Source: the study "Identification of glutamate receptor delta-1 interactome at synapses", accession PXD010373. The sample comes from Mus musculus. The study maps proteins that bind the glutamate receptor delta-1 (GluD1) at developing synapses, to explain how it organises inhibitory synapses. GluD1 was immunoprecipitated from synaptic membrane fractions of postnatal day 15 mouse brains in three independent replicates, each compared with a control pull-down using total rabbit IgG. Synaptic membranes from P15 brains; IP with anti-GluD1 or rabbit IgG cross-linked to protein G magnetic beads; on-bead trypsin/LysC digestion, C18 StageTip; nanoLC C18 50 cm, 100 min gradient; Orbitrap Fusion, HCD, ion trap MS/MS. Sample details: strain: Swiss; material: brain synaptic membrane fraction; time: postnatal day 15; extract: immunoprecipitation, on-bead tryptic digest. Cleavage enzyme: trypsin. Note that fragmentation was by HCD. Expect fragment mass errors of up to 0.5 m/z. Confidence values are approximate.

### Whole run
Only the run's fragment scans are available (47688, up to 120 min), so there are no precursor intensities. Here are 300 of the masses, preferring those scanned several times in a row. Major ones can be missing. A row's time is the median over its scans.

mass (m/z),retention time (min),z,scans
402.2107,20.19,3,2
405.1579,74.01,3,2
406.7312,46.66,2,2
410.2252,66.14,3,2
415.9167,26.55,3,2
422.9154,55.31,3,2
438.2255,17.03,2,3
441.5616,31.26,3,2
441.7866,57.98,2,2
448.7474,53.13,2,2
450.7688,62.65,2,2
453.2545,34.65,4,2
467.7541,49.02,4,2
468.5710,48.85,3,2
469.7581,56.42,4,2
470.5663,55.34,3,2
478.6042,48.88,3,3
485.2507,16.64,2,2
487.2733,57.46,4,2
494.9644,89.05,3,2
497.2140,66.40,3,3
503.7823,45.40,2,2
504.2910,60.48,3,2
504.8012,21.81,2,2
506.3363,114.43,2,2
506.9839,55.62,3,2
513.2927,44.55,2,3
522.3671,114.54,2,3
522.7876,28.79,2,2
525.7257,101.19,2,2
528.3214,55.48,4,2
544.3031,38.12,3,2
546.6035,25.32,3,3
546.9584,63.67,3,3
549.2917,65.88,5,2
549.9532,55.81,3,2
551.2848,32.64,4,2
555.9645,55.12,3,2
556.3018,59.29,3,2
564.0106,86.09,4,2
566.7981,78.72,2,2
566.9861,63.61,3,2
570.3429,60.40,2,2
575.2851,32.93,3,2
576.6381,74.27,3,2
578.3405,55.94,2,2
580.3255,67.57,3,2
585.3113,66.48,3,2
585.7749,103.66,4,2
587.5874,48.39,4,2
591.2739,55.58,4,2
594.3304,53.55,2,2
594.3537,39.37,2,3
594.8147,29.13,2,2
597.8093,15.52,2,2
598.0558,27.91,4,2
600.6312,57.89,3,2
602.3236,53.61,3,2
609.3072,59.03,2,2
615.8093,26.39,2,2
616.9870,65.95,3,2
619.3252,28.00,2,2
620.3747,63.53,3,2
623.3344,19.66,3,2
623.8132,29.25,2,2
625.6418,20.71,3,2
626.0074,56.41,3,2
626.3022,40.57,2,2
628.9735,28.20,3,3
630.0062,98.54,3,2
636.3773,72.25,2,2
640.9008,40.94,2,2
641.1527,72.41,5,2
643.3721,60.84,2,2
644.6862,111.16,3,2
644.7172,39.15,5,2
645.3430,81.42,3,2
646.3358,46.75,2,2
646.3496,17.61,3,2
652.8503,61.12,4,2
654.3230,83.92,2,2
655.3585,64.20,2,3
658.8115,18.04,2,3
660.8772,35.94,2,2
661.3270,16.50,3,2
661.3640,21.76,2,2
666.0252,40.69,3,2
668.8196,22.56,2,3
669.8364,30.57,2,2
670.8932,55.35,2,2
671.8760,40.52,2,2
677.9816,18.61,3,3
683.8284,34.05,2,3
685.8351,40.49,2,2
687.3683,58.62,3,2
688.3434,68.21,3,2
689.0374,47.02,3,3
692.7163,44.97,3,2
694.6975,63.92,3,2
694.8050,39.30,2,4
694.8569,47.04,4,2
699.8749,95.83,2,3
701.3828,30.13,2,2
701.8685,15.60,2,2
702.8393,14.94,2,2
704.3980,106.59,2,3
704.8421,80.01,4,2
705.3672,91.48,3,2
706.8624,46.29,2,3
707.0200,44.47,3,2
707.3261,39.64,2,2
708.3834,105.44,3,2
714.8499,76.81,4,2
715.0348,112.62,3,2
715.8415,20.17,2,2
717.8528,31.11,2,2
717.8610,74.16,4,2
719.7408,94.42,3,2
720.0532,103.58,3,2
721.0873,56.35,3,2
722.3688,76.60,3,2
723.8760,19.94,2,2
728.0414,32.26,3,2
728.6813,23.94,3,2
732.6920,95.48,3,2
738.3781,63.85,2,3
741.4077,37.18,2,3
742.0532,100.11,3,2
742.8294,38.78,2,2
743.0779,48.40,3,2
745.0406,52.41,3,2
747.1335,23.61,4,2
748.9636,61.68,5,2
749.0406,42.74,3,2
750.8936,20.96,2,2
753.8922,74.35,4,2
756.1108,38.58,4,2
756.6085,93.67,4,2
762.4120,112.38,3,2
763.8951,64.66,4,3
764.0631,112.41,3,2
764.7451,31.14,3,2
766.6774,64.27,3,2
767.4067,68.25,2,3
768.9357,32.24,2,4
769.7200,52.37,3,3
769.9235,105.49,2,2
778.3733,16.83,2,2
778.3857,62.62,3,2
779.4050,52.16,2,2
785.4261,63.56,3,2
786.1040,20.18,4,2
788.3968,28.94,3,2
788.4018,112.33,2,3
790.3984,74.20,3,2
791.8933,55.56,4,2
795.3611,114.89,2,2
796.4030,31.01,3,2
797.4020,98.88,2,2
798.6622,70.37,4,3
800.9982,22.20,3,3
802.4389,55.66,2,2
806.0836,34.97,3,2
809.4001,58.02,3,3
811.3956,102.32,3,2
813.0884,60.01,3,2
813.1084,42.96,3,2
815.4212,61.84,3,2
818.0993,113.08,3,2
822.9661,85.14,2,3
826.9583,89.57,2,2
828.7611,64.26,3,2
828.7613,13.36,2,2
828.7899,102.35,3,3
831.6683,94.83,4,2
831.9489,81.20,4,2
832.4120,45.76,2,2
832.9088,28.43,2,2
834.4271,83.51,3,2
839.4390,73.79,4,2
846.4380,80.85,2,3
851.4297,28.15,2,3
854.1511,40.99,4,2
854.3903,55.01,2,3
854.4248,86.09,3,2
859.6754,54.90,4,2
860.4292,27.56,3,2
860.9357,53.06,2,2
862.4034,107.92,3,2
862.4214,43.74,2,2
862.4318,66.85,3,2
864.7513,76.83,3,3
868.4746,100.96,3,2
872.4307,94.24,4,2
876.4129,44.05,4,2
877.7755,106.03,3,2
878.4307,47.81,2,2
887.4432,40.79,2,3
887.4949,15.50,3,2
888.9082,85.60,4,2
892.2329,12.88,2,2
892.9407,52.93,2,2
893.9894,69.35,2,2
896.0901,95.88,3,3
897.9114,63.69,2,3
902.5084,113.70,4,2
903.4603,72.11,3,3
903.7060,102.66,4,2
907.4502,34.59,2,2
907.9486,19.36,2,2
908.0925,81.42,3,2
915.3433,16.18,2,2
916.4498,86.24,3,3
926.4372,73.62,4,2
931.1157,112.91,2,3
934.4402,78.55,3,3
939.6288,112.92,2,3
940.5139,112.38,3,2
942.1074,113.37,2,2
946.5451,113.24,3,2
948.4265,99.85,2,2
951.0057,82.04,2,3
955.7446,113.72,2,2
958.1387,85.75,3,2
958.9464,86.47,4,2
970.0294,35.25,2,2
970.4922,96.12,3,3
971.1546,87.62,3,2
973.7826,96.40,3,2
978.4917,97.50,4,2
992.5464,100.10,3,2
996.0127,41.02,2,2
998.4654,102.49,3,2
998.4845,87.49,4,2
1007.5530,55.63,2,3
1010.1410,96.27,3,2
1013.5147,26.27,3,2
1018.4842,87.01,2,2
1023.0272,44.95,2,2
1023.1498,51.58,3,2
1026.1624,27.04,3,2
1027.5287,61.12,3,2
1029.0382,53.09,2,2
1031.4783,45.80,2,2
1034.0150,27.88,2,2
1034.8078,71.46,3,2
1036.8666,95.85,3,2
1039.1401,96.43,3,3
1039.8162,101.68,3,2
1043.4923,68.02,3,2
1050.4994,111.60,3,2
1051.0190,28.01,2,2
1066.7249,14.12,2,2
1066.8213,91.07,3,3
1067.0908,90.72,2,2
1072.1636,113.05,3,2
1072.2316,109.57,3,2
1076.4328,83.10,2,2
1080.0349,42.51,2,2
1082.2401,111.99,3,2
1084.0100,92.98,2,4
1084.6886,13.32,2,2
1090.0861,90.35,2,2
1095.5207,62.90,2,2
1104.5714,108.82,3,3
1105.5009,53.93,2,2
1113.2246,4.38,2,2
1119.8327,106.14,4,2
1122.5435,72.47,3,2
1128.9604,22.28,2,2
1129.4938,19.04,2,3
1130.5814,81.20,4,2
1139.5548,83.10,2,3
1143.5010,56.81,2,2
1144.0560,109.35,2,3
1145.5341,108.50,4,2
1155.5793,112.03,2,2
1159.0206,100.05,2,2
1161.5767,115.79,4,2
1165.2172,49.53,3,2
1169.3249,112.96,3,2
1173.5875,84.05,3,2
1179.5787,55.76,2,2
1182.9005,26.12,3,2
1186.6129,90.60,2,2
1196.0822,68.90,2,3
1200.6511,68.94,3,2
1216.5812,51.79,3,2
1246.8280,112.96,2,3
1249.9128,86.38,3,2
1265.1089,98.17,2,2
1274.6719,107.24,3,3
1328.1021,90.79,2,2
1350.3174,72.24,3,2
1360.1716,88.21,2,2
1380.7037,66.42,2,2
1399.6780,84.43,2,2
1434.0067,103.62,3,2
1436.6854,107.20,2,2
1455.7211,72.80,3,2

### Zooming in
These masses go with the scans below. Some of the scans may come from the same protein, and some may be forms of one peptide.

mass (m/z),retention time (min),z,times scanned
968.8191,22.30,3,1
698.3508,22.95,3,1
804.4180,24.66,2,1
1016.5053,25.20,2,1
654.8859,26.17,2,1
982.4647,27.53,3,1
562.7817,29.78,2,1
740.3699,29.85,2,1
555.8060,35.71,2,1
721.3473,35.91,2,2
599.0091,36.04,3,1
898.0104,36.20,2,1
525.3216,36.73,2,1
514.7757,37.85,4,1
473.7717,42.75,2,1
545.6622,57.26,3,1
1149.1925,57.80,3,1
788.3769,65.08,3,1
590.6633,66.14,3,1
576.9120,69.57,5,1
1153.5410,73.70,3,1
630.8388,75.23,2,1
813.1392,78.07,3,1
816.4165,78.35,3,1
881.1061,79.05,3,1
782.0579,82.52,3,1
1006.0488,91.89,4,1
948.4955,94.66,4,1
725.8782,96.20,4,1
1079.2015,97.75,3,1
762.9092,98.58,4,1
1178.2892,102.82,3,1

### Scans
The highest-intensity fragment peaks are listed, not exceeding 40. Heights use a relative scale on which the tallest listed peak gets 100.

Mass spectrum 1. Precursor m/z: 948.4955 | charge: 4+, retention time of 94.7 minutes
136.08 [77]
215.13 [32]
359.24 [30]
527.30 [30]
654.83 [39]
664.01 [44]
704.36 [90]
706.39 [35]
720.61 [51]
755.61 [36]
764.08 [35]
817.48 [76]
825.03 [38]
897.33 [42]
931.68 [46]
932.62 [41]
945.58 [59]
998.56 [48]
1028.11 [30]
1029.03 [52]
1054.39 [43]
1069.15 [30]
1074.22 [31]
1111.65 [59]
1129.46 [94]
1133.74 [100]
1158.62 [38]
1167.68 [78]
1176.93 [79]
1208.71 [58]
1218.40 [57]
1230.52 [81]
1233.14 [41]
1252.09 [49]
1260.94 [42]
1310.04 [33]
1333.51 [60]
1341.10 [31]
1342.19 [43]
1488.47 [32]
Proposed sequence: LEVQRTDGVLSQLSPLPHLYSVSYYQLSEELAR (0.90)
From: FRY like transcription coactivator (Fryl, F8VQ05)
Ion assignments: 704.36 -> y6 | 1176.93 -> y20(2+) | 1167.68 -> b21(2+) | 136.08 -> Imm-Y | 817.48 -> y7 | 945.58 -> y8 | 1111.65 -> b10 | 720.61 -> b13(2+) | 998.56 -> b9 | 664.01 -> b12(2+) | 1342.19 -> b24(2+) | 1260.94 -> b23(2+) | 1233.14 -> y21(2+) | 764.08 -> b14(2+) | 215.13 -> a2 | 1341.10 -> y23(2+) | 359.24 -> y3 | 1028.11 -> y17(2+)

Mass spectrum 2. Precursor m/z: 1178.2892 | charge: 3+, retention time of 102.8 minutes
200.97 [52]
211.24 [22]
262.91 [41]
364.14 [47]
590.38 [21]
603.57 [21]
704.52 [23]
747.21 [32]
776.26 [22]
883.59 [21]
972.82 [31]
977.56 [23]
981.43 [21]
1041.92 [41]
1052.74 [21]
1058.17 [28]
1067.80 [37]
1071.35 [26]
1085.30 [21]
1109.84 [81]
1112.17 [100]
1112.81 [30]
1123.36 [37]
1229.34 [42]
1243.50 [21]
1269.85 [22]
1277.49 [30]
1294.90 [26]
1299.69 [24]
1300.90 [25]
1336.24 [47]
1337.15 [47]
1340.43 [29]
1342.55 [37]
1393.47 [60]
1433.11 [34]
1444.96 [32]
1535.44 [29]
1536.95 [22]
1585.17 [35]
Proposed sequence: unidentified

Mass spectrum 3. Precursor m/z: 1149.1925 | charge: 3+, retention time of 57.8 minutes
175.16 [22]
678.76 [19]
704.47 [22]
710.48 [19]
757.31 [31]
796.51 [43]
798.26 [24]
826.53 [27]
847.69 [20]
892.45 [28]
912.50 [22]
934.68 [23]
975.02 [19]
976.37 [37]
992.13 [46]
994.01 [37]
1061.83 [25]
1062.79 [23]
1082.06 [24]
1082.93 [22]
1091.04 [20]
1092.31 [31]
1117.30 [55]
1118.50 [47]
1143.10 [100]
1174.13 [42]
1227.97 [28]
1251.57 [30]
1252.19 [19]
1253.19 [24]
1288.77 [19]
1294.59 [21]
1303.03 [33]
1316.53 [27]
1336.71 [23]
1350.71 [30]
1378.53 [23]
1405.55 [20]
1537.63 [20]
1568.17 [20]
Proposed sequence: unidentified

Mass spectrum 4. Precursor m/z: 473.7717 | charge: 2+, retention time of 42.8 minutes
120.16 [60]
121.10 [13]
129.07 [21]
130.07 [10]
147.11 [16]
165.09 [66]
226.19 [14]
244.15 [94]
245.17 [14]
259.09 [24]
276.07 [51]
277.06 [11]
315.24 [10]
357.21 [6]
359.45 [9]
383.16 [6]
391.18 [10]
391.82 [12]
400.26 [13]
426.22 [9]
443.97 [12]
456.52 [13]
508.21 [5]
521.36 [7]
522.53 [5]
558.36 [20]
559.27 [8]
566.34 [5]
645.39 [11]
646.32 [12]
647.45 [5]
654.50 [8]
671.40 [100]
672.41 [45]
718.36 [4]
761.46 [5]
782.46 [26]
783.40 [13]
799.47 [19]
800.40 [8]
Proposed sequence: FQLNSLPK (0.99)
From: Pleckstrin homology domain-containing family J member 1 (Plekhj1, Q9D240)
Ion assignments: 671.40 -> y6 | 244.15 -> y2 | 276.07 -> b2 | 672.41 -> y6+i | 782.46 -> b7-H2O or y7-NH3 | 259.09 -> b2-NH3 | 129.07 -> y1-H2O | 558.36 -> y5 | 799.47 -> y7 | 147.11 -> y1 | 226.19 -> y2-H2O | 400.26 -> y7(2+) | 426.22 -> y4-H2O | 559.27 -> y5+i | 800.40 -> b7 | 357.21 -> y3

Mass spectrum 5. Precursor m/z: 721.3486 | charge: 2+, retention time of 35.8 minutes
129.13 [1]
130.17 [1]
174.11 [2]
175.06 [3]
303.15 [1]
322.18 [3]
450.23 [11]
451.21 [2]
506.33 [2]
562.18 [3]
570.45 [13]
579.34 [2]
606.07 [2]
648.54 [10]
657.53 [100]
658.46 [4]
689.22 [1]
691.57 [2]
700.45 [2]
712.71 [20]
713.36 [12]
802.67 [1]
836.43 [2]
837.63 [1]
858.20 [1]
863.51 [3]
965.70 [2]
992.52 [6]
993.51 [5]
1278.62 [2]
Proposed sequence: (ac)-MEFRQEEFRK (0.99)
From: Vesicular glutamate transporter 1 (Slc17a7, Q3TXX4)
Ion assignments: 570.45 -> y8(2+) or b8(2+) | 450.23 -> b3 or y3 | 648.54 -> b9(2+) | 863.51 -> b6 | 579.34 -> y4 | 174.11 -> b1 | 129.13 -> y1-H2O

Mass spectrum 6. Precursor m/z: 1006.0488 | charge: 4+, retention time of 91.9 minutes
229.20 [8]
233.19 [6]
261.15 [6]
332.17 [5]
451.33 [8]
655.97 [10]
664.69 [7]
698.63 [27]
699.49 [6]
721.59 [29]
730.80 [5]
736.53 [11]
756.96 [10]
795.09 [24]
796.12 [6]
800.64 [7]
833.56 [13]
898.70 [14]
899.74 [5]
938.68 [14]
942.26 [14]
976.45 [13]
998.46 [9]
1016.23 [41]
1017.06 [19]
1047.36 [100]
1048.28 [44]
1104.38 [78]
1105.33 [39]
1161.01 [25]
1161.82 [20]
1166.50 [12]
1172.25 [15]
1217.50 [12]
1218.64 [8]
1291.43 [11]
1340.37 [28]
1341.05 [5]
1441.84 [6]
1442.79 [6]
Proposed sequence: YSVTGPGADQPPTGIFIINPISGQLSVTKPLDRELIAR (0.90)
From: Cadherin-2 (Cdh2, P15116)
Ion assignments: 1047.36 -> y19(2+) | 1104.38 -> y20(2+) | 1016.23 -> y28(3+) | 721.59 -> b15(2+) | 698.63 -> y19(3+) | 1161.01 -> y21(2+) | 795.09 -> b16(2+) | 1172.25 -> y33(3+) | 942.26 -> y17(2+) | 898.70 -> y16(2+) or y24(3+) | 976.45 -> b10 | 1217.50 -> y22(2+) | 736.53 -> y20(3+) | 998.46 -> y18(2+) | 229.20 -> y2-NH3 | 451.33 -> b4 | 233.19 -> b2-H2O | 1441.84 -> b15 | 1442.79 -> b15+i | 332.17 -> b3-H2O

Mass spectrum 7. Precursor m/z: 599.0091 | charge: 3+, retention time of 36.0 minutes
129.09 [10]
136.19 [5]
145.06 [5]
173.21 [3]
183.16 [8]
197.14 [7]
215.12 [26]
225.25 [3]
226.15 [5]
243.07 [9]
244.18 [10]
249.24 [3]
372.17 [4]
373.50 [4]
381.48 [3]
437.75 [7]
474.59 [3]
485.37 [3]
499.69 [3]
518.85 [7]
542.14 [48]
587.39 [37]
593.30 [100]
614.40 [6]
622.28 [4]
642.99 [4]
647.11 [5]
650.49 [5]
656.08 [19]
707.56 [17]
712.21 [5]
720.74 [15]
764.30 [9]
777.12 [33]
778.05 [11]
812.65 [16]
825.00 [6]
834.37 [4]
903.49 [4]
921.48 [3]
Proposed sequence: EIIEHGIELFNKKPK (0.99)
From: Brefeldin A-inhibited guanine nucleotide-exchange protein 2 (Arfgef2, A2A5R2)
Ion assignments: 593.30 -> prec-H2O(3+) | 587.39 -> y10(2+) | 777.12 -> y13(2+) | 215.12 -> a2 | 656.08 -> y11(2+) | 720.74 -> y12(2+) | 129.09 -> y1-H2O | 244.18 -> y2 | 243.07 -> b2 | 614.40 -> y5 | 372.17 -> y3 | 903.49 -> b8-H2O | 622.28 -> b5 | 485.37 -> b4 | 225.25 -> b2-H2O | 921.48 -> b8 | 381.48 -> y6(2+)

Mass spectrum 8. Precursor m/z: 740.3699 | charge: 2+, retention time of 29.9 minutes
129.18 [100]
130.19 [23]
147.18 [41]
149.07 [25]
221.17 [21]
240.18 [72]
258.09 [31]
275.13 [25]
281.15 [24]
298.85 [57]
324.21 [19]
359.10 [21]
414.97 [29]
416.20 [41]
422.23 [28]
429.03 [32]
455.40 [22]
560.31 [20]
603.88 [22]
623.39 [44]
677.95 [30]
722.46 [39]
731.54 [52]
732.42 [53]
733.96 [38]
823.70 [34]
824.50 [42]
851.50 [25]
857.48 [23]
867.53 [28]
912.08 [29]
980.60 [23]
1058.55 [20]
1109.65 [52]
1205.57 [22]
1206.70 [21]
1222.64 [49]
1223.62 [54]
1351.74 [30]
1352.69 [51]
Proposed sequence: KELEEEVSNFQK (0.99)
From: Septin-11 (Septin11, Q8C1B7)
Ion assignments: 129.18 -> y1-H2O | 240.18 -> b2-H2O | 731.54 -> prec-H2O(2+) | 1109.65 -> y9 | 1222.64 -> y10 | 623.39 -> y5 | 147.18 -> y1 | 722.46 -> y6 | 258.09 -> b2 | 1351.74 -> y11 | 422.23 -> y3 | 275.13 -> y2 | 851.50 -> y7 | 857.48 -> b7 | 980.60 -> y8 | 1205.57 -> b10 | 1058.55 -> b9

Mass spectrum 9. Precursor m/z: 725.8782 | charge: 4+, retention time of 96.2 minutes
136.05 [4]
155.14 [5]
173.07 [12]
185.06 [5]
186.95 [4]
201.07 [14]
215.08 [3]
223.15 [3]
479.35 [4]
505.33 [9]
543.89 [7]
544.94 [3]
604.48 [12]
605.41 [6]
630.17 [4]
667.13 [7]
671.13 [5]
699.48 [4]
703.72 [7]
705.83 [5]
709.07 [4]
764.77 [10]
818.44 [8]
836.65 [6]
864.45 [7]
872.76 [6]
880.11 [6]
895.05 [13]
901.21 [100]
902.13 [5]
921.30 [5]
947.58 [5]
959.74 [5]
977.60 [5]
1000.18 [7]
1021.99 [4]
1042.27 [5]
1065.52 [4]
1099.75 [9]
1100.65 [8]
Proposed sequence: AEPSRGTDSGAQEVVKDILEDVVTSAVK (0.90)
From: Brefeldin A-inhibited guanine nucleotide-exchange protein 2 (Arfgef2, A2A5R2)
Ion assignments: 901.21 -> b9 or y26(3+) | 201.07 -> b2 | 895.05 -> y26-H2O(3+) | 173.07 -> a2 | 604.48 -> y6 | 505.33 -> y5 | 1099.75 -> b21(2+) | 818.44 -> y8 | 864.45 -> b17(2+) | 872.76 -> y16(2+) | 1042.27 -> b20(2+) | 947.58 -> y9 | 977.60 -> b19(2+) | 921.30 -> b18(2+) | 709.07 -> y13(2+) | 699.48 -> b7

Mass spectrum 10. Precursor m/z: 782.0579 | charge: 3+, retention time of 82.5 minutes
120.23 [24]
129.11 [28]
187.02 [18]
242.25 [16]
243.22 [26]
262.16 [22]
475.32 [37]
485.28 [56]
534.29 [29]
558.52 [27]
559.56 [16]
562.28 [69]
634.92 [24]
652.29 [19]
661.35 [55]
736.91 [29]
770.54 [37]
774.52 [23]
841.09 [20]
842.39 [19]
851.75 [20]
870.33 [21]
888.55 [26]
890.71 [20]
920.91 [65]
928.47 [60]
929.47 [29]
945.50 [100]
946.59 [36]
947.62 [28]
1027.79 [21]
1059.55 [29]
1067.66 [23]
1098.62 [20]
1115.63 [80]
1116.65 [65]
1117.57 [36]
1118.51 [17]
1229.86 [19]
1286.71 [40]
Proposed sequence: GHSLAGEEFMGLGLGNLVSGGVDK (0.99)
From: Brefeldin A-inhibited guanine nucleotide-exchange protein 2 (Arfgef2, A2A5R2)
Ion assignments: 945.50 -> y10 | 1115.63 -> y12 | 562.28 -> y6 | 1116.65 -> y12+i | 928.47 -> b9 | 661.35 -> y7 | 1286.71 -> b13 | 475.32 -> y5 | 946.59 -> y10+i | 1059.55 -> b10 | 929.47 -> b9+i | 129.11 -> y1-H2O | 558.52 -> y12(2+) | 888.55 -> y9 | 120.23 -> Imm-F | 774.52 -> y8 | 262.16 -> y2 | 1098.62 -> y12-NH3 or b11-H2O | 842.39 -> b17(2+) | 652.29 -> b7

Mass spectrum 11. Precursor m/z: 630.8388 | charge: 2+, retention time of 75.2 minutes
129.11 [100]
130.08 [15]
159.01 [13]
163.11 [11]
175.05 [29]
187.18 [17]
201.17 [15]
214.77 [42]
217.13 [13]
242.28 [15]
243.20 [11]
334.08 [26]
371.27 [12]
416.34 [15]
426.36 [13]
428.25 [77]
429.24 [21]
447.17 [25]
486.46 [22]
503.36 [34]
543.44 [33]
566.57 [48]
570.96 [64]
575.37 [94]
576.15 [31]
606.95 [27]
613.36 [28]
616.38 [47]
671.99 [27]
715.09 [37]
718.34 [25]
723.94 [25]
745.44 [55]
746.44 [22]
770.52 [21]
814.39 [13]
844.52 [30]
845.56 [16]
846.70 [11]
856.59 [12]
Proposed sequence: (ac)-SGFLASLDPRR (0.99)
From: Solute carrier family 7 member 14 (Slc7a14, Q8BXR1)
Ion assignments: 428.25 -> y3 | 566.57 -> y10(2+) | 543.44 -> y4 | 175.05 -> y1 | 334.08 -> b3 | 447.17 -> b4 | 718.34 -> b7 | 187.18 -> b2 | 814.39 -> y7 | 159.01 -> a2

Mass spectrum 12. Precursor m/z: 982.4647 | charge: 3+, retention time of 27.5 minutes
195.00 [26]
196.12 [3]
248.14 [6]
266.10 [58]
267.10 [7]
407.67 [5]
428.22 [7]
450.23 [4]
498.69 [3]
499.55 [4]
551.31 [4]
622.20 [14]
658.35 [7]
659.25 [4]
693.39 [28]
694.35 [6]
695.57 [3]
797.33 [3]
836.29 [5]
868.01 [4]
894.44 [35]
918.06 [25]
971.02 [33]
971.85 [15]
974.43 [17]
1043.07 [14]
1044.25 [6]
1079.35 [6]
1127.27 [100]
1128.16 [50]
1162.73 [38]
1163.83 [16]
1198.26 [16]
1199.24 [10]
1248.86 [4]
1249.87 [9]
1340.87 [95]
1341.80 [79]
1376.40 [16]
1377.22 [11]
Proposed sequence: GHAPSTAAPAPSPAPMSSSVQSDEERQPR (0.90)
From: Transmembrane protein 163 (Tmem163, Q8C996)
Ion assignments: 1127.27 -> y21(2+) | 1340.87 -> y26(2+) | 266.10 -> b3 | 1162.73 -> y22(2+) | 894.44 -> y26(3+) | 693.39 -> b8 | 195.00 -> b2 | 918.06 -> y27(3+) | 1198.26 -> y23(2+) | 1376.40 -> y27(2+) | 1043.07 -> y19(2+) | 622.20 -> b7 | 694.35 -> b8+i | 248.14 -> b3-H2O | 407.67 -> y6(2+) | 450.23 -> b5 | 1248.86 -> y24(2+) | 551.31 -> b6 | 797.33 -> y6-NH3

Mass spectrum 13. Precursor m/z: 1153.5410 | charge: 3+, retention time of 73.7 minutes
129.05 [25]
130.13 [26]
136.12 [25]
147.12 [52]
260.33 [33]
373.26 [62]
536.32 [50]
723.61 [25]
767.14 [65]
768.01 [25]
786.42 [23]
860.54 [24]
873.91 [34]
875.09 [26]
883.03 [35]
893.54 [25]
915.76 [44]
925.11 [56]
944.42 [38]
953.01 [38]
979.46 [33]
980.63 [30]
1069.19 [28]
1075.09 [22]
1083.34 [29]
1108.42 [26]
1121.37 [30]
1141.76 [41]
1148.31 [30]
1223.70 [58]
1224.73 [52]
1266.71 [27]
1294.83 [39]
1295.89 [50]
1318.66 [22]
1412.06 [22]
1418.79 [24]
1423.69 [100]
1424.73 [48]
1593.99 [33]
Proposed sequence: SAYNVNHPNYGTVDMTTGIEADESENIYLIK (0.99)
From: Solute carrier family 7 member 14 (Slc7a14, Q8BXR1)
Ion assignments: 1423.69 -> y12 | 767.14 -> b14(2+) | 373.26 -> y3 | 1223.70 -> y10 | 1224.73 -> y10+i | 147.12 -> y1 | 536.32 -> y4 | 1424.73 -> y12+i | 1294.83 -> y11 | 953.01 -> b18-H2O(2+) | 883.03 -> b16(2+) | 873.91 -> b16-H2O(2+) | 979.46 -> y8 | 260.33 -> y2 | 1593.99 -> y14 | 1121.37 -> y20(2+) | 1083.34 -> b20(2+) | 1108.42 -> y9 | 130.13 -> y1-NH3 | 129.05 -> y1-H2O | 136.12 -> Imm-Y | 786.42 -> b7 | 1318.66 -> b12

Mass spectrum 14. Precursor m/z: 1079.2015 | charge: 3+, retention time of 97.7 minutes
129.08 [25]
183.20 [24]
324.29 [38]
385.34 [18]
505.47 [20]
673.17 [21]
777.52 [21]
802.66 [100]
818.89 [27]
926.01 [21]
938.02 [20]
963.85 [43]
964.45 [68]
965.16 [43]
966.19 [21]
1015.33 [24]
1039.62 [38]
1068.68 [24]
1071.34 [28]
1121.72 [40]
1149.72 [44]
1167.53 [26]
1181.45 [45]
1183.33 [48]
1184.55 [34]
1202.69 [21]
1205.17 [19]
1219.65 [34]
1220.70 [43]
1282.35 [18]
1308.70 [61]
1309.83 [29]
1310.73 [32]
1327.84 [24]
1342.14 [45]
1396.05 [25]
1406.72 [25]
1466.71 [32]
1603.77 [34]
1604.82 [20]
Proposed sequence: no confident match

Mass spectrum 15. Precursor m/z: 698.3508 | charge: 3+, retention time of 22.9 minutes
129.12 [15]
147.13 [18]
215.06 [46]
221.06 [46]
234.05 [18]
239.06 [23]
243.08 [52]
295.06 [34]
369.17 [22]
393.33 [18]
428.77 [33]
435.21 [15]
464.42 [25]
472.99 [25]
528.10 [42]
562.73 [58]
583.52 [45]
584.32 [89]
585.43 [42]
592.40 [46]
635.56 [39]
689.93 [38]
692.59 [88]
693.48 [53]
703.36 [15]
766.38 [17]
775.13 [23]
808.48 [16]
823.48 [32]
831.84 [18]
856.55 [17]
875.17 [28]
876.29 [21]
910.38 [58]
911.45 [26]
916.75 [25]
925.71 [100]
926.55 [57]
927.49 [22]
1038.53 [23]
Proposed sequence: KNRSDIAAAQQSGMSLSNSK (0.99)
From: Septin 8 (Septin8, B1AQZ0)
Ion assignments: 692.59 -> prec-H2O(3+) | 910.38 -> y9 | 243.08 -> b2 | 592.40 -> b11(2+) | 215.06 -> a2 | 583.52 -> b11-H2O(2+) or y11(2+) | 528.10 -> b10(2+) | 635.56 -> y6 or b12(2+) | 428.77 -> b8(2+) | 823.48 -> y8 | 911.45 -> y9+i | 464.42 -> b9(2+) | 1038.53 -> y10 | 393.33 -> b7(2+) | 147.13 -> y1 | 234.05 -> y2 | 766.38 -> y7 | 856.55 -> b8 | 129.12 -> y1-H2O | 435.21 -> y4

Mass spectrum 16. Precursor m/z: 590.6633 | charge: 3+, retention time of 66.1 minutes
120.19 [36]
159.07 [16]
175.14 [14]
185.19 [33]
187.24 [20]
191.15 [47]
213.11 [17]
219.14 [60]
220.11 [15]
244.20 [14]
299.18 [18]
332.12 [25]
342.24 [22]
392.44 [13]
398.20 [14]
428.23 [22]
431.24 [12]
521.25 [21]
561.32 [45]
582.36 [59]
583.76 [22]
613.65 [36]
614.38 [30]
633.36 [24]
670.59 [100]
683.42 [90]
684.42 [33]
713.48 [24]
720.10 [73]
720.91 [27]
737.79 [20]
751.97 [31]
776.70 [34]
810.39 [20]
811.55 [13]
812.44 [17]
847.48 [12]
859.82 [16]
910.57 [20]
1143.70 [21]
Proposed sequence: FAIVLNAMNLPPDKAR (0.99)
From: Formin-like protein 2 (Fmnl2, A2APV2)
Ion assignments: 670.59 -> y12(2+) | 683.42 -> y6 | 720.10 -> y13(2+) | 219.14 -> b2 | 191.15 -> a2 | 613.65 -> y11(2+) | 120.19 -> Imm-F | 776.70 -> y14(2+) | 684.42 -> y6+i | 332.12 -> b3 | 342.24 -> y6(2+) or y9-H2O(3+) | 583.76 -> b11-H2O(2+) | 521.25 -> y9(2+) | 910.57 -> y8 | 812.44 -> y15(2+) | 175.14 -> y1 | 431.24 -> b4

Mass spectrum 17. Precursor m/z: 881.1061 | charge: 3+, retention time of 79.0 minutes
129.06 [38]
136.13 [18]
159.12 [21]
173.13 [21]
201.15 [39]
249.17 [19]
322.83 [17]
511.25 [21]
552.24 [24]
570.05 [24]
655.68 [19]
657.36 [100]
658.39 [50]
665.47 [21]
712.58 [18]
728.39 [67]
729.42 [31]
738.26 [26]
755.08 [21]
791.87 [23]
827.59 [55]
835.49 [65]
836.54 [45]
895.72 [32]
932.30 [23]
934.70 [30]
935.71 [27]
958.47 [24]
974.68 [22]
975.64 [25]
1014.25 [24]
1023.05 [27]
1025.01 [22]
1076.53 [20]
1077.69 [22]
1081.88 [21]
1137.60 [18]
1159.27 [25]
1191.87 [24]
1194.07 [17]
Proposed sequence: HSVEVLGIVSDDAETDFVAPGENLK (0.90)
From: Eukaryotic peptide chain release factor GTP-binding subunit ERF3B (Gspt2, Q149F3)
Ion assignments: 657.36 -> y6 | 728.39 -> y7 | 835.49 -> b8 | 827.59 -> y8 | 658.39 -> y6+i | 836.54 -> b8+i | 129.06 -> y1-H2O | 729.42 -> y7+i | 934.70 -> b9 | 552.24 -> b5 | 1191.87 -> b23(2+) | 974.68 -> y9 | 511.25 -> b10(2+) | 665.47 -> b6

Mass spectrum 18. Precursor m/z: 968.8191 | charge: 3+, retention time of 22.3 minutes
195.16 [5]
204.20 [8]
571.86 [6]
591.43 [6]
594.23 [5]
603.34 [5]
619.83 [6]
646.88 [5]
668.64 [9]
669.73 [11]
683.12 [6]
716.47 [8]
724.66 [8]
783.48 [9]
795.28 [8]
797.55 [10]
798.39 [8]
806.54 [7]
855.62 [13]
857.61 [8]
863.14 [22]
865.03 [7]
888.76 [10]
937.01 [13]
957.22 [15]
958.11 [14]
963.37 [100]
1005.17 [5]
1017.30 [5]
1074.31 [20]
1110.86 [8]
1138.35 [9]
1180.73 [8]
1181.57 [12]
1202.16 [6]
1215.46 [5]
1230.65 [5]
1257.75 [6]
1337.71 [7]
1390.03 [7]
Proposed sequence: QSQAQSKPTTPEKAELPNGDHAQSGLGK (0.90)
From: Brefeldin A-inhibited guanine nucleotide-exchange protein 2 (Arfgef2, A2A5R2)
Ion assignments: 863.14 -> b16(2+) | 1074.31 -> y21(2+) | 855.62 -> b8 | 1181.57 -> y23(2+) | 797.55 -> y8 | 1138.35 -> y22(2+) | 716.47 -> y21(3+) | 204.20 -> y2 | 1180.73 -> y12 | 806.54 -> b15(2+)

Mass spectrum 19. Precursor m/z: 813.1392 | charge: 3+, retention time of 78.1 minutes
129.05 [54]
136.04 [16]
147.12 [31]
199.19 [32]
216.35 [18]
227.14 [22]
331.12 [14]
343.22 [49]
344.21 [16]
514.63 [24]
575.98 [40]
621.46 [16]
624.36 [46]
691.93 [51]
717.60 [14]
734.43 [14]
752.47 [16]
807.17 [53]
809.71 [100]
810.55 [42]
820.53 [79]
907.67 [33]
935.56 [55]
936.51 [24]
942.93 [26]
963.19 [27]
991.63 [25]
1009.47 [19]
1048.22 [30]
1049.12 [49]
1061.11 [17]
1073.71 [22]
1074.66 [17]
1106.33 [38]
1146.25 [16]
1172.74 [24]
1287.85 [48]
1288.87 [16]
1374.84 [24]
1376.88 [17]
Proposed sequence: LLSLLRDVYVDSKDPVPALPVK (0.99)
From: NADH dehydrogenase [ubiquinone] 1 alpha subcomplex assembly factor 4 (Ndufaf4, Q9D1H6)
Ion assignments: 809.71 -> b14(2+) | 820.53 -> y8 | 935.56 -> y9 | 129.05 -> y1-H2O | 807.17 -> prec-H2O(3+) | 343.22 -> y3 | 1287.85 -> b11 | 624.36 -> y6 | 575.98 -> y11(2+) | 1106.33 -> y20(2+) | 907.67 -> b16(2+) | 199.19 -> a2 | 147.12 -> y1 | 1048.22 -> b19(2+) | 991.63 -> b18(2+) | 936.51 -> y9+i | 1172.74 -> b10 | 1374.84 -> b12 | 1073.71 -> b9 | 227.14 -> b2 | 1074.66 -> b9+i | 1146.25 -> b21(2+) | 1288.87 -> b11+i | 136.04 -> Imm-Y

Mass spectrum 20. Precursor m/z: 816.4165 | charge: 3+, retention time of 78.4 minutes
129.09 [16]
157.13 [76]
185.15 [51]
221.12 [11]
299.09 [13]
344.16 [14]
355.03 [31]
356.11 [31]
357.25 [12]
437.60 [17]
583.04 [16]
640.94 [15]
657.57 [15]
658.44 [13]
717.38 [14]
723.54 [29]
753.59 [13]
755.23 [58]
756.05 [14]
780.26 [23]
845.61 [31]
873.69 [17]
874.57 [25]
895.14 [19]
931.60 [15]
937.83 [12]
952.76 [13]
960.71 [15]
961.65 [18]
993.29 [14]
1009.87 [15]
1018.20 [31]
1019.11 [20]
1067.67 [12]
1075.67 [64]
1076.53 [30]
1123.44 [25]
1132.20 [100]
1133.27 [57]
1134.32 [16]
Proposed sequence: AILDDMVMLGKESGLHSFEQVK (0.90)
From: Long-chain-fatty-acid--CoA ligase 6 (Acsl6, Q91WC3)
Ion assignments: 1132.20 -> y20(2+) | 157.13 -> a2 | 1075.67 -> y19(2+) | 755.23 -> y20(3+) | 185.15 -> b2 | 356.11 -> y3-H2O | 845.61 -> y15(2+) | 1018.20 -> y18(2+) | 723.54 -> y13(2+) | 874.57 -> y7 | 780.26 -> y14(2+) | 895.14 -> y16(2+) | 129.09 -> y1-H2O | 960.71 -> y17(2+) | 640.94 -> y17(3+) | 717.38 -> y19(3+)

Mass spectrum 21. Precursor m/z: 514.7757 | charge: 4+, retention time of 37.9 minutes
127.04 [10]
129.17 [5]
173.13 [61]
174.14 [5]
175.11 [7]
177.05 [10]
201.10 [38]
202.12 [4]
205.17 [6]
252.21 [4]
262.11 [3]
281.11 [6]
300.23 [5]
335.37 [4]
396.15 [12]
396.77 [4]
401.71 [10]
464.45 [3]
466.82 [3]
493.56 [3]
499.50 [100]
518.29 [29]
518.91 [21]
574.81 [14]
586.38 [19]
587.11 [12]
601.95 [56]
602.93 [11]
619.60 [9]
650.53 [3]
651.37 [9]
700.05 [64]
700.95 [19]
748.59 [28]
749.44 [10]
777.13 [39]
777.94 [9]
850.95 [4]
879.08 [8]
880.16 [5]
Proposed sequence: SLVGFGPPVPAKDTETRER (0.99)
From: SRC kinase signaling inhibitor 1 (Srcin1, Q9QWI6)
Ion assignments: 499.50 -> y13(3+) | 700.05 -> y12(2+) | 173.13 -> a2 | 601.95 -> y10(2+) | 777.13 -> y14(2+) | 201.10 -> b2 | 748.59 -> y13(2+) or b15(2+) | 586.38 -> y16(3+) | 396.15 -> y6(2+) or y10-NH3(3+) | 401.71 -> y10(3+) | 619.60 -> y17(3+) | 651.37 -> y11(2+) | 879.08 -> y16(2+) | 175.11 -> y1 | 300.23 -> b3

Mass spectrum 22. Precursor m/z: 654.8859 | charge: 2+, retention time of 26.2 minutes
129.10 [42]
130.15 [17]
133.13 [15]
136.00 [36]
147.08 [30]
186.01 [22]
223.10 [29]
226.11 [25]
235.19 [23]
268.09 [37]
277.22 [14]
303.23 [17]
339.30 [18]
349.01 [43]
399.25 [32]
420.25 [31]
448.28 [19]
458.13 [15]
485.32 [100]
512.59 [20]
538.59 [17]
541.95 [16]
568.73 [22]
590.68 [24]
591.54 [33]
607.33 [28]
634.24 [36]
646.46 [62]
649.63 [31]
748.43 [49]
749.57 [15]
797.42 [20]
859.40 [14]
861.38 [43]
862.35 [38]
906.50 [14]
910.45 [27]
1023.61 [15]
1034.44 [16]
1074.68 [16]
Proposed sequence: ATLLLEHVERK (0.99)
From: Long-chain-fatty-acid--CoA ligase 6 (Acsl6, Q91WC3)
Ion assignments: 129.10 -> y1-H2O | 268.09 -> b3-H2O | 399.25 -> b4 | 147.08 -> y1 | 910.45 -> y7 | 512.59 -> y8(2+) | 797.42 -> y6 | 303.23 -> y2 | 1023.61 -> y8 | 859.40 -> b8-H2O

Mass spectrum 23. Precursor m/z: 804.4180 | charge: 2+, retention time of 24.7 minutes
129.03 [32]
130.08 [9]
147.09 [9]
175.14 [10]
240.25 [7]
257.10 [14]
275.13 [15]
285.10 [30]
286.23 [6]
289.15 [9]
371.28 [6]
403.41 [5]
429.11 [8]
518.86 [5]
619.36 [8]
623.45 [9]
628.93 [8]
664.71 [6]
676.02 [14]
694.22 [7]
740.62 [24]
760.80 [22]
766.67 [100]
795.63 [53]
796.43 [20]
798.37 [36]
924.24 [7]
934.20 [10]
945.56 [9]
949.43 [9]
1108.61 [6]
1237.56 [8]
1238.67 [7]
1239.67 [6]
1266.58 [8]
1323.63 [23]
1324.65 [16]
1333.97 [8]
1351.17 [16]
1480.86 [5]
Relative to scan 8, the neutral mass is about 128.10 Da heavier. Recurring here: that scan's y1. Moved by the same mass: scan 8's y2 to 403.41 (y3 here), y8 to 1108.61 (y9 here), y9 to 1237.56 (y10 here).
Proposed sequence: KELEEEVSNFQKK (0.99)
From: Septin-11 (Septin11, Q8C1B7)
Ion assignments: 795.63 -> prec-H2O(2+) | 129.03 -> y1-H2O | 740.62 -> y12(2+) | 275.13 -> y2 | 257.10 -> y2-H2O | 676.02 -> y11(2+) | 147.09 -> y1 | 429.11 -> b7(2+) | 619.36 -> y10(2+) | 1237.56 -> y10 | 1238.67 -> y10+i | 240.25 -> b2-H2O | 371.28 -> b3 | 1108.61 -> y9 | 403.41 -> y3

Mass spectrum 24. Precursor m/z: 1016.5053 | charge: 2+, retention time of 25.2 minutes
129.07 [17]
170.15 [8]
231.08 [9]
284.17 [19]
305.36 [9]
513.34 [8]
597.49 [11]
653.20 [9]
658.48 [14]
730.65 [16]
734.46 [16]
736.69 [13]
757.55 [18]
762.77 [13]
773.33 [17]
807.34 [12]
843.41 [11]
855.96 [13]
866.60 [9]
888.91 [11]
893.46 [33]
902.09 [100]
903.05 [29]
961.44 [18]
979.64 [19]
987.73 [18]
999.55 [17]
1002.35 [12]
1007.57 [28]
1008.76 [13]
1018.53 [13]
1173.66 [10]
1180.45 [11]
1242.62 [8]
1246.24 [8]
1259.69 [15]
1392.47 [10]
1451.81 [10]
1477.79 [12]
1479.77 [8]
Proposed sequence: TKPVESMLEGTGTTSAHGTK (0.90)
From: Solute carrier family 7 member 14 (Slc7a14, Q8BXR1)
Ion assignments: 902.09 -> y18(2+) | 1007.57 -> prec-H2O(2+) | 999.55 -> y11-H2O | 773.33 -> b7 | 129.07 -> y1-H2O | 1259.69 -> y13 | 1477.79 -> y15 | 1173.66 -> b11 | 231.08 -> y2-NH3 | 305.36 -> y3 | 513.34 -> y5 | 1242.62 -> y13-NH3

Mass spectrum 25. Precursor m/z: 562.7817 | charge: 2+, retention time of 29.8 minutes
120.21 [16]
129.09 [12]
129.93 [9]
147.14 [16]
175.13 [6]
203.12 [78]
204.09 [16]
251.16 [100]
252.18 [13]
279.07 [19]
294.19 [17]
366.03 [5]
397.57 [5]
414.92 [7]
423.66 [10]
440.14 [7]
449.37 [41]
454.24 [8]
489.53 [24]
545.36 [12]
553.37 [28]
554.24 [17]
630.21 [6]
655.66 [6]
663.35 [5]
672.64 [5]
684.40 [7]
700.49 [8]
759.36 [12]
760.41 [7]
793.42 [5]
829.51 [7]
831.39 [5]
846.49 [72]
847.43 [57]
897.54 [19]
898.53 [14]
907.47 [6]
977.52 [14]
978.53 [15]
Proposed sequence: FMSSQHLFK (0.99)
From: Brefeldin A-inhibited guanine nucleotide-exchange protein 2 (Arfgef2, A2A5R2)
Ion assignments: 251.16 -> a2 | 846.49 -> y7 | 489.53 -> y8(2+) | 279.07 -> b2 | 294.19 -> y2 | 147.14 -> y1 | 978.53 -> b8 | 977.52 -> y8 | 129.09 -> y1-H2O | 759.36 -> y6 | 423.66 -> y7(2+) | 414.92 -> y7-H2O(2+) | 760.41 -> y6+i | 829.51 -> y7-NH3 | 831.39 -> b7 | 366.03 -> b3

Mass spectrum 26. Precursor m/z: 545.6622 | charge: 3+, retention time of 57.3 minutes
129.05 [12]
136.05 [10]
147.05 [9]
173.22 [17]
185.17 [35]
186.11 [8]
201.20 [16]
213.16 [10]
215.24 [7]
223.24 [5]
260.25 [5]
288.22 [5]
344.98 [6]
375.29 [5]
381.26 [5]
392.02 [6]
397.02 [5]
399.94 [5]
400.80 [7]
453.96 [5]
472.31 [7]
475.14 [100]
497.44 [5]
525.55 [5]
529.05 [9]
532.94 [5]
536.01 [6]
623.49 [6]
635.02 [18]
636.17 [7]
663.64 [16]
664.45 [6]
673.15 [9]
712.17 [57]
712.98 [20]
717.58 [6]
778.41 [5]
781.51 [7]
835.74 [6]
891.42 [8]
Proposed sequence: LVPGPELEEKALVLK (0.99)
From: a variant or close relative of SRC kinase signaling inhibitor 1 (Srcin1, Q9QWI6)
Ion assignments: 475.14 -> y13(3+) | 712.17 -> y13(2+) | 185.17 -> a2 | 635.02 -> y11(2+) | 663.64 -> y12(2+) | 129.05 -> y1-H2O | 213.16 -> b2 | 147.05 -> y1 | 472.31 -> y4 | 400.80 -> y7(2+) | 260.25 -> y2

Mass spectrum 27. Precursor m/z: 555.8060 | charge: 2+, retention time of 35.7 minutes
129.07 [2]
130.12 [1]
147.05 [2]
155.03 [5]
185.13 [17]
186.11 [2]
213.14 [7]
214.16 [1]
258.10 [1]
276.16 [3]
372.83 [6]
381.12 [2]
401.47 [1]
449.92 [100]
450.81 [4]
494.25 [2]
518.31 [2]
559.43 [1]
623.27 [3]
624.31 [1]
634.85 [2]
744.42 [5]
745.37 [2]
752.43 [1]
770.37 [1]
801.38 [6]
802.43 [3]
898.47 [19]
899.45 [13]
Relative to scan 26, this peptide measures about 524.37 Da lighter. Recurring here: that scan's b2. Moved by the same mass, divided by the ion's charge: that scan's y11(2+) to 372.83 (y6(2+) here), y13(2+) to 449.92 (y8(2+) here).
Proposed sequence: LVPGPELEEK (0.99)
From: a variant or close relative of SRC kinase signaling inhibitor 1 (Srcin1, Q9QWI6)
Ion assignments: 449.92 -> y8(2+) | 898.47 -> y8 | 185.13 -> a2 | 899.45 -> y8+i | 213.14 -> b2 | 801.38 -> y7 | 372.83 -> y6(2+) | 744.42 -> y6 | 276.16 -> y2 | 802.43 -> y7+i | 745.37 -> y6+i | 518.31 -> y4

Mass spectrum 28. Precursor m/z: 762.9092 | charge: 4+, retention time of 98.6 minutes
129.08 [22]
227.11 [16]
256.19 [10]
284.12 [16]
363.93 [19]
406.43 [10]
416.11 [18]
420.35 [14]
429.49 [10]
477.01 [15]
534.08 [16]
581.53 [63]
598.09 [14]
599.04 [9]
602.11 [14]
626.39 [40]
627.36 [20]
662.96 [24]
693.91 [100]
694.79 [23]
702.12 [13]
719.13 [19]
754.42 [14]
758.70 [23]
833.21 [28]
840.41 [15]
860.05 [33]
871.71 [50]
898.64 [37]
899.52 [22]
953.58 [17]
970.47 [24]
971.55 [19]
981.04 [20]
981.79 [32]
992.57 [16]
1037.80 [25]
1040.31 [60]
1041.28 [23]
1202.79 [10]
Proposed sequence: QAMLHYLLPWMNNIELVDLKPLPSGR (0.90)
From: FRY like transcription coactivator (Fryl, F8VQ05)
Ion assignments: 693.91 -> y18(3+) | 581.53 -> b5 | 1040.31 -> y18(2+) | 626.39 -> y6 | 898.64 -> y16(2+) | 833.21 -> y15(2+) | 970.47 -> b8 | 758.70 -> prec-H2O(4+) | 719.13 -> y13(2+) | 971.55 -> b8+i | 416.11 -> y4 | 953.58 -> b8-NH3 | 840.41 -> b7-NH3 | 598.09 -> y11(2+) | 754.42 -> y7 | 429.49 -> b7(2+)

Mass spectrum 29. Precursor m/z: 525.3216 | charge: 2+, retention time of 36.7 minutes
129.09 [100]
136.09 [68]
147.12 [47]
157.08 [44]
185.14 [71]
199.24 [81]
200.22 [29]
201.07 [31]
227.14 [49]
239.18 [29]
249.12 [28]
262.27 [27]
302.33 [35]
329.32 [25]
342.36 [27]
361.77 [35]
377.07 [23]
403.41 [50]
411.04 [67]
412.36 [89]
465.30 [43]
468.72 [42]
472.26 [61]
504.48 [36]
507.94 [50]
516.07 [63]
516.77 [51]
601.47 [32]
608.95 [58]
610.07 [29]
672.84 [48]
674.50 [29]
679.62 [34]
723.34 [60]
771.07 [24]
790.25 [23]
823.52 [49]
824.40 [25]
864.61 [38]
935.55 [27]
Proposed sequence: LLTHLPLDK (0.99)
From: FRY like transcription coactivator (Fryl, F8VQ05)
Ion assignments: 129.09 -> y1-H2O | 412.36 -> y7(2+) | 199.24 -> a2 | 516.07 -> prec-H2O(2+) | 472.26 -> y4 | 227.14 -> b2 | 823.52 -> y7 | 147.12 -> y1 | 465.30 -> b4 | 468.72 -> y8(2+) | 361.77 -> y6(2+) | 262.27 -> y2 | 824.40 -> y7+i | 329.32 -> b6-H2O(2+)

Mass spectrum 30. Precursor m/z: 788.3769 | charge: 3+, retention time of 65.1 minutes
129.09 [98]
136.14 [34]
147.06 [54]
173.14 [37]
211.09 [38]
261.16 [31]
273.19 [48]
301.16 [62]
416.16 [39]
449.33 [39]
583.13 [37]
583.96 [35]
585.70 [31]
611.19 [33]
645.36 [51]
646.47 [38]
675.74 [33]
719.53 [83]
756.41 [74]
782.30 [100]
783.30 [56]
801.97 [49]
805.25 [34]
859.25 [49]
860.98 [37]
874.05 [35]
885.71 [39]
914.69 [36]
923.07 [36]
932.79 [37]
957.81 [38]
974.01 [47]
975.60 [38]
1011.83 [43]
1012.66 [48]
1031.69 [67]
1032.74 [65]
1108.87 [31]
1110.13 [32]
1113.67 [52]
Proposed sequence: HYDLLSALSQSSYHDPVMGNK isolated at M+1 (0.90)
From: FRY like transcription coactivator (Fryl, F8VQ05)
Ion assignments: 129.09 -> y1-H2O | 1031.69 -> y19(2+) | 301.16 -> b2 | 147.06 -> y1 | 645.36 -> y6 | 801.97 -> b14(2+) | 273.19 -> a2 | 974.01 -> y18(2+) | 449.33 -> y4 | 416.16 -> b3 | 957.81 -> b17(2+) | 860.98 -> y16(2+) | 136.14 -> Imm-Y | 1108.87 -> b20(2+) | 261.16 -> y2

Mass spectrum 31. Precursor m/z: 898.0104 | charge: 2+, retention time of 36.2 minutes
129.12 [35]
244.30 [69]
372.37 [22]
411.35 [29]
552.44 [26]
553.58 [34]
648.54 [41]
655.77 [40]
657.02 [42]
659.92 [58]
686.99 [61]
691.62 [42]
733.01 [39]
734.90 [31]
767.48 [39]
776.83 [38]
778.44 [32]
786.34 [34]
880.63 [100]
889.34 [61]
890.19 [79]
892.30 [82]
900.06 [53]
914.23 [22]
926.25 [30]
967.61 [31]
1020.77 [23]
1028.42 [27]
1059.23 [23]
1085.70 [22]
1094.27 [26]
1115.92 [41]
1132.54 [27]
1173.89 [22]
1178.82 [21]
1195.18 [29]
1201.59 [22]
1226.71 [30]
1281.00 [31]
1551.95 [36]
The same neutral mass as scan 7, at another charge and at about the same time. The peaks in common include that scan's y2, y3 and y11(2+).
Proposed sequence: EIIEHGIELFNKKPK (0.90)
From: Brefeldin A-inhibited guanine nucleotide-exchange protein 2 (Arfgef2, A2A5R2)
Ion assignments: 244.30 -> y2 | 889.34 -> prec-H2O(2+) | 648.54 -> b11(2+) | 655.77 -> y11(2+) | 776.83 -> y13(2+) or b13(2+) | 1551.95 -> b13 | 129.12 -> y1-H2O | 1173.89 -> y10 | 372.37 -> y3

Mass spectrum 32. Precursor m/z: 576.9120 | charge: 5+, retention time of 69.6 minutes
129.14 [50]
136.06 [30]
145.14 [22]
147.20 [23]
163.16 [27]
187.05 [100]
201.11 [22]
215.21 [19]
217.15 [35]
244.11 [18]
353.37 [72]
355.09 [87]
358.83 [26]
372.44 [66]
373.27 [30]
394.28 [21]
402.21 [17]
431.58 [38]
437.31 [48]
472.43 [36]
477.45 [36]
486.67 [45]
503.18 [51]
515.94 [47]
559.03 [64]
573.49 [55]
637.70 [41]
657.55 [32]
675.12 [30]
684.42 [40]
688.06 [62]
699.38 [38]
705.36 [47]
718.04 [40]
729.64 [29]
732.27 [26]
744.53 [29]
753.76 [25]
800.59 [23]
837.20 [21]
Proposed sequence: RVHITHEVSSLDTLHALIAHMFPQK (0.98)
From: SRC kinase signaling inhibitor 1 (Srcin1, Q9QWI6)
Ion assignments: 372.44 -> y3 | 688.06 -> b12(2+) | 573.49 -> prec-H2O(5+) | 503.18 -> y13(3+) | 129.14 -> a1 or y1-H2O | 437.31 -> b7(2+) | 675.12 -> b18(3+) | 744.53 -> b6 or b20(3+) | 729.64 -> b13-H2O(2+) | 753.76 -> y13(2+) | 147.20 -> y1 | 394.28 -> y6(2+) | 837.20 -> b22(3+)

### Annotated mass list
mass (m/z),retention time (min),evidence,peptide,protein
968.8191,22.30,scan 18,QSQAQSKPTTPEKAELPNGDHAQSGLGK,Arfgef2
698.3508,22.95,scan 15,KNRSDIAAAQQSGMSLSNSK,Septin8
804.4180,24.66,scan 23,KELEEEVSNFQKK,Septin11
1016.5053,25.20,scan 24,TKPVESMLEGTGTTSAHGTK,Slc7a14
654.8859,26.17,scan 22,ATLLLEHVERK,Acsl6
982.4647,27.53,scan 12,GHAPSTAAPAPSPAPMSSSVQSDEERQPR,Tmem163
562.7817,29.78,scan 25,FMSSQHLFK,Arfgef2
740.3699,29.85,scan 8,KELEEEVSNFQK,Septin11
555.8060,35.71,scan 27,LVPGPELEEK,a variant or close relative of Srcin1
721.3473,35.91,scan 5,(ac)-MEFRQEEFRK,Slc17a7
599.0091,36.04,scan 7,EIIEHGIELFNKKPK,Arfgef2
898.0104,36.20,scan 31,EIIEHGIELFNKKPK,Arfgef2
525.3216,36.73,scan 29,LLTHLPLDK,Fryl
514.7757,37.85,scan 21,SLVGFGPPVPAKDTETRER,Srcin1
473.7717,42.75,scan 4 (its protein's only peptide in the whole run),FQLNSLPK,Plekhj1 (rests on one peptide)
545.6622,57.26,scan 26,LVPGPELEEKALVLK,a variant or close relative of Srcin1
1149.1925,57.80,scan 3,no label,-
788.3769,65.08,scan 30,HYDLLSALSQSSYHDPVMGNK isolated at M+1,Fryl
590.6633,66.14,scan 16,FAIVLNAMNLPPDKAR,Fmnl2
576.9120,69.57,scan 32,RVHITHEVSSLDTLHALIAHMFPQK,Srcin1
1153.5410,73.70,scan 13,SAYNVNHPNYGTVDMTTGIEADESENIYLIK,Slc7a14
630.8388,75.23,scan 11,(ac)-SGFLASLDPRR,Slc7a14
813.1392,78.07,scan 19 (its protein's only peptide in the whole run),LLSLLRDVYVDSKDPVPALPVK,Ndufaf4 (rests on one peptide)
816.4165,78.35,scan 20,AILDDMVMLGKESGLHSFEQVK,Acsl6
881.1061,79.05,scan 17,HSVEVLGIVSDDAETDFVAPGENLK,Gspt2
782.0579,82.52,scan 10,GHSLAGEEFMGLGLGNLVSGGVDK,Arfgef2
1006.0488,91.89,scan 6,YSVTGPGADQPPTGIFIINPISGQLSVTKPLDRELIAR,Cdh2
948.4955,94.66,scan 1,LEVQRTDGVLSQLSPLPHLYSVSYYQLSEELAR,Fryl
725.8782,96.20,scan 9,AEPSRGTDSGAQEVVKDILEDVVTSAVK,Arfgef2
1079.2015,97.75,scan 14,no label,-
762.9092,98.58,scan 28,QAMLHYLLPWMNNIELVDLKPLPSGR,Fryl
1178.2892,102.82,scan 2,no label,-

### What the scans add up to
- Scans 1, 28, 29 and 30: 4 peptides of FRY like transcription coactivator (Fryl, F8VQ05). These scans cover residues 1246-1278, 1304-1329, 1888-1908 and 2030-2038 of its 3007 residues.
- Scans 7, 9, 10, 18, 25 and 31: 5 peptides of Brefeldin A-inhibited guanine nucleotide-exchange protein 2 (Arfgef2, A2A5R2). These scans cover residues 235-262, 282-309, 652-666, 1034-1057 and 1612-1620 of its 1792 residues.
- Scans 8 and 23: 2 peptides of Septin-11 (Septin11, Q8C1B7). These scans cover residues 386-398 of its 431 residues.
- Scans 11, 13 and 24: 3 peptides of Solute carrier family 7 member 14 (Slc7a14, Q8BXR1). These scans cover residues 2-12, 29-48 and 502-532 of its 771 residues.
- Scans 20 and 22: 2 peptides of Long-chain-fatty-acid--CoA ligase 6 (Acsl6, Q91WC3). These scans cover residues 206-216 and 633-654 of its 697 residues.
- Scans 21, 26, 27 and 32: 4 peptides of SRC kinase signaling inhibitor 1 (Srcin1, Q9QWI6) or of its close relatives.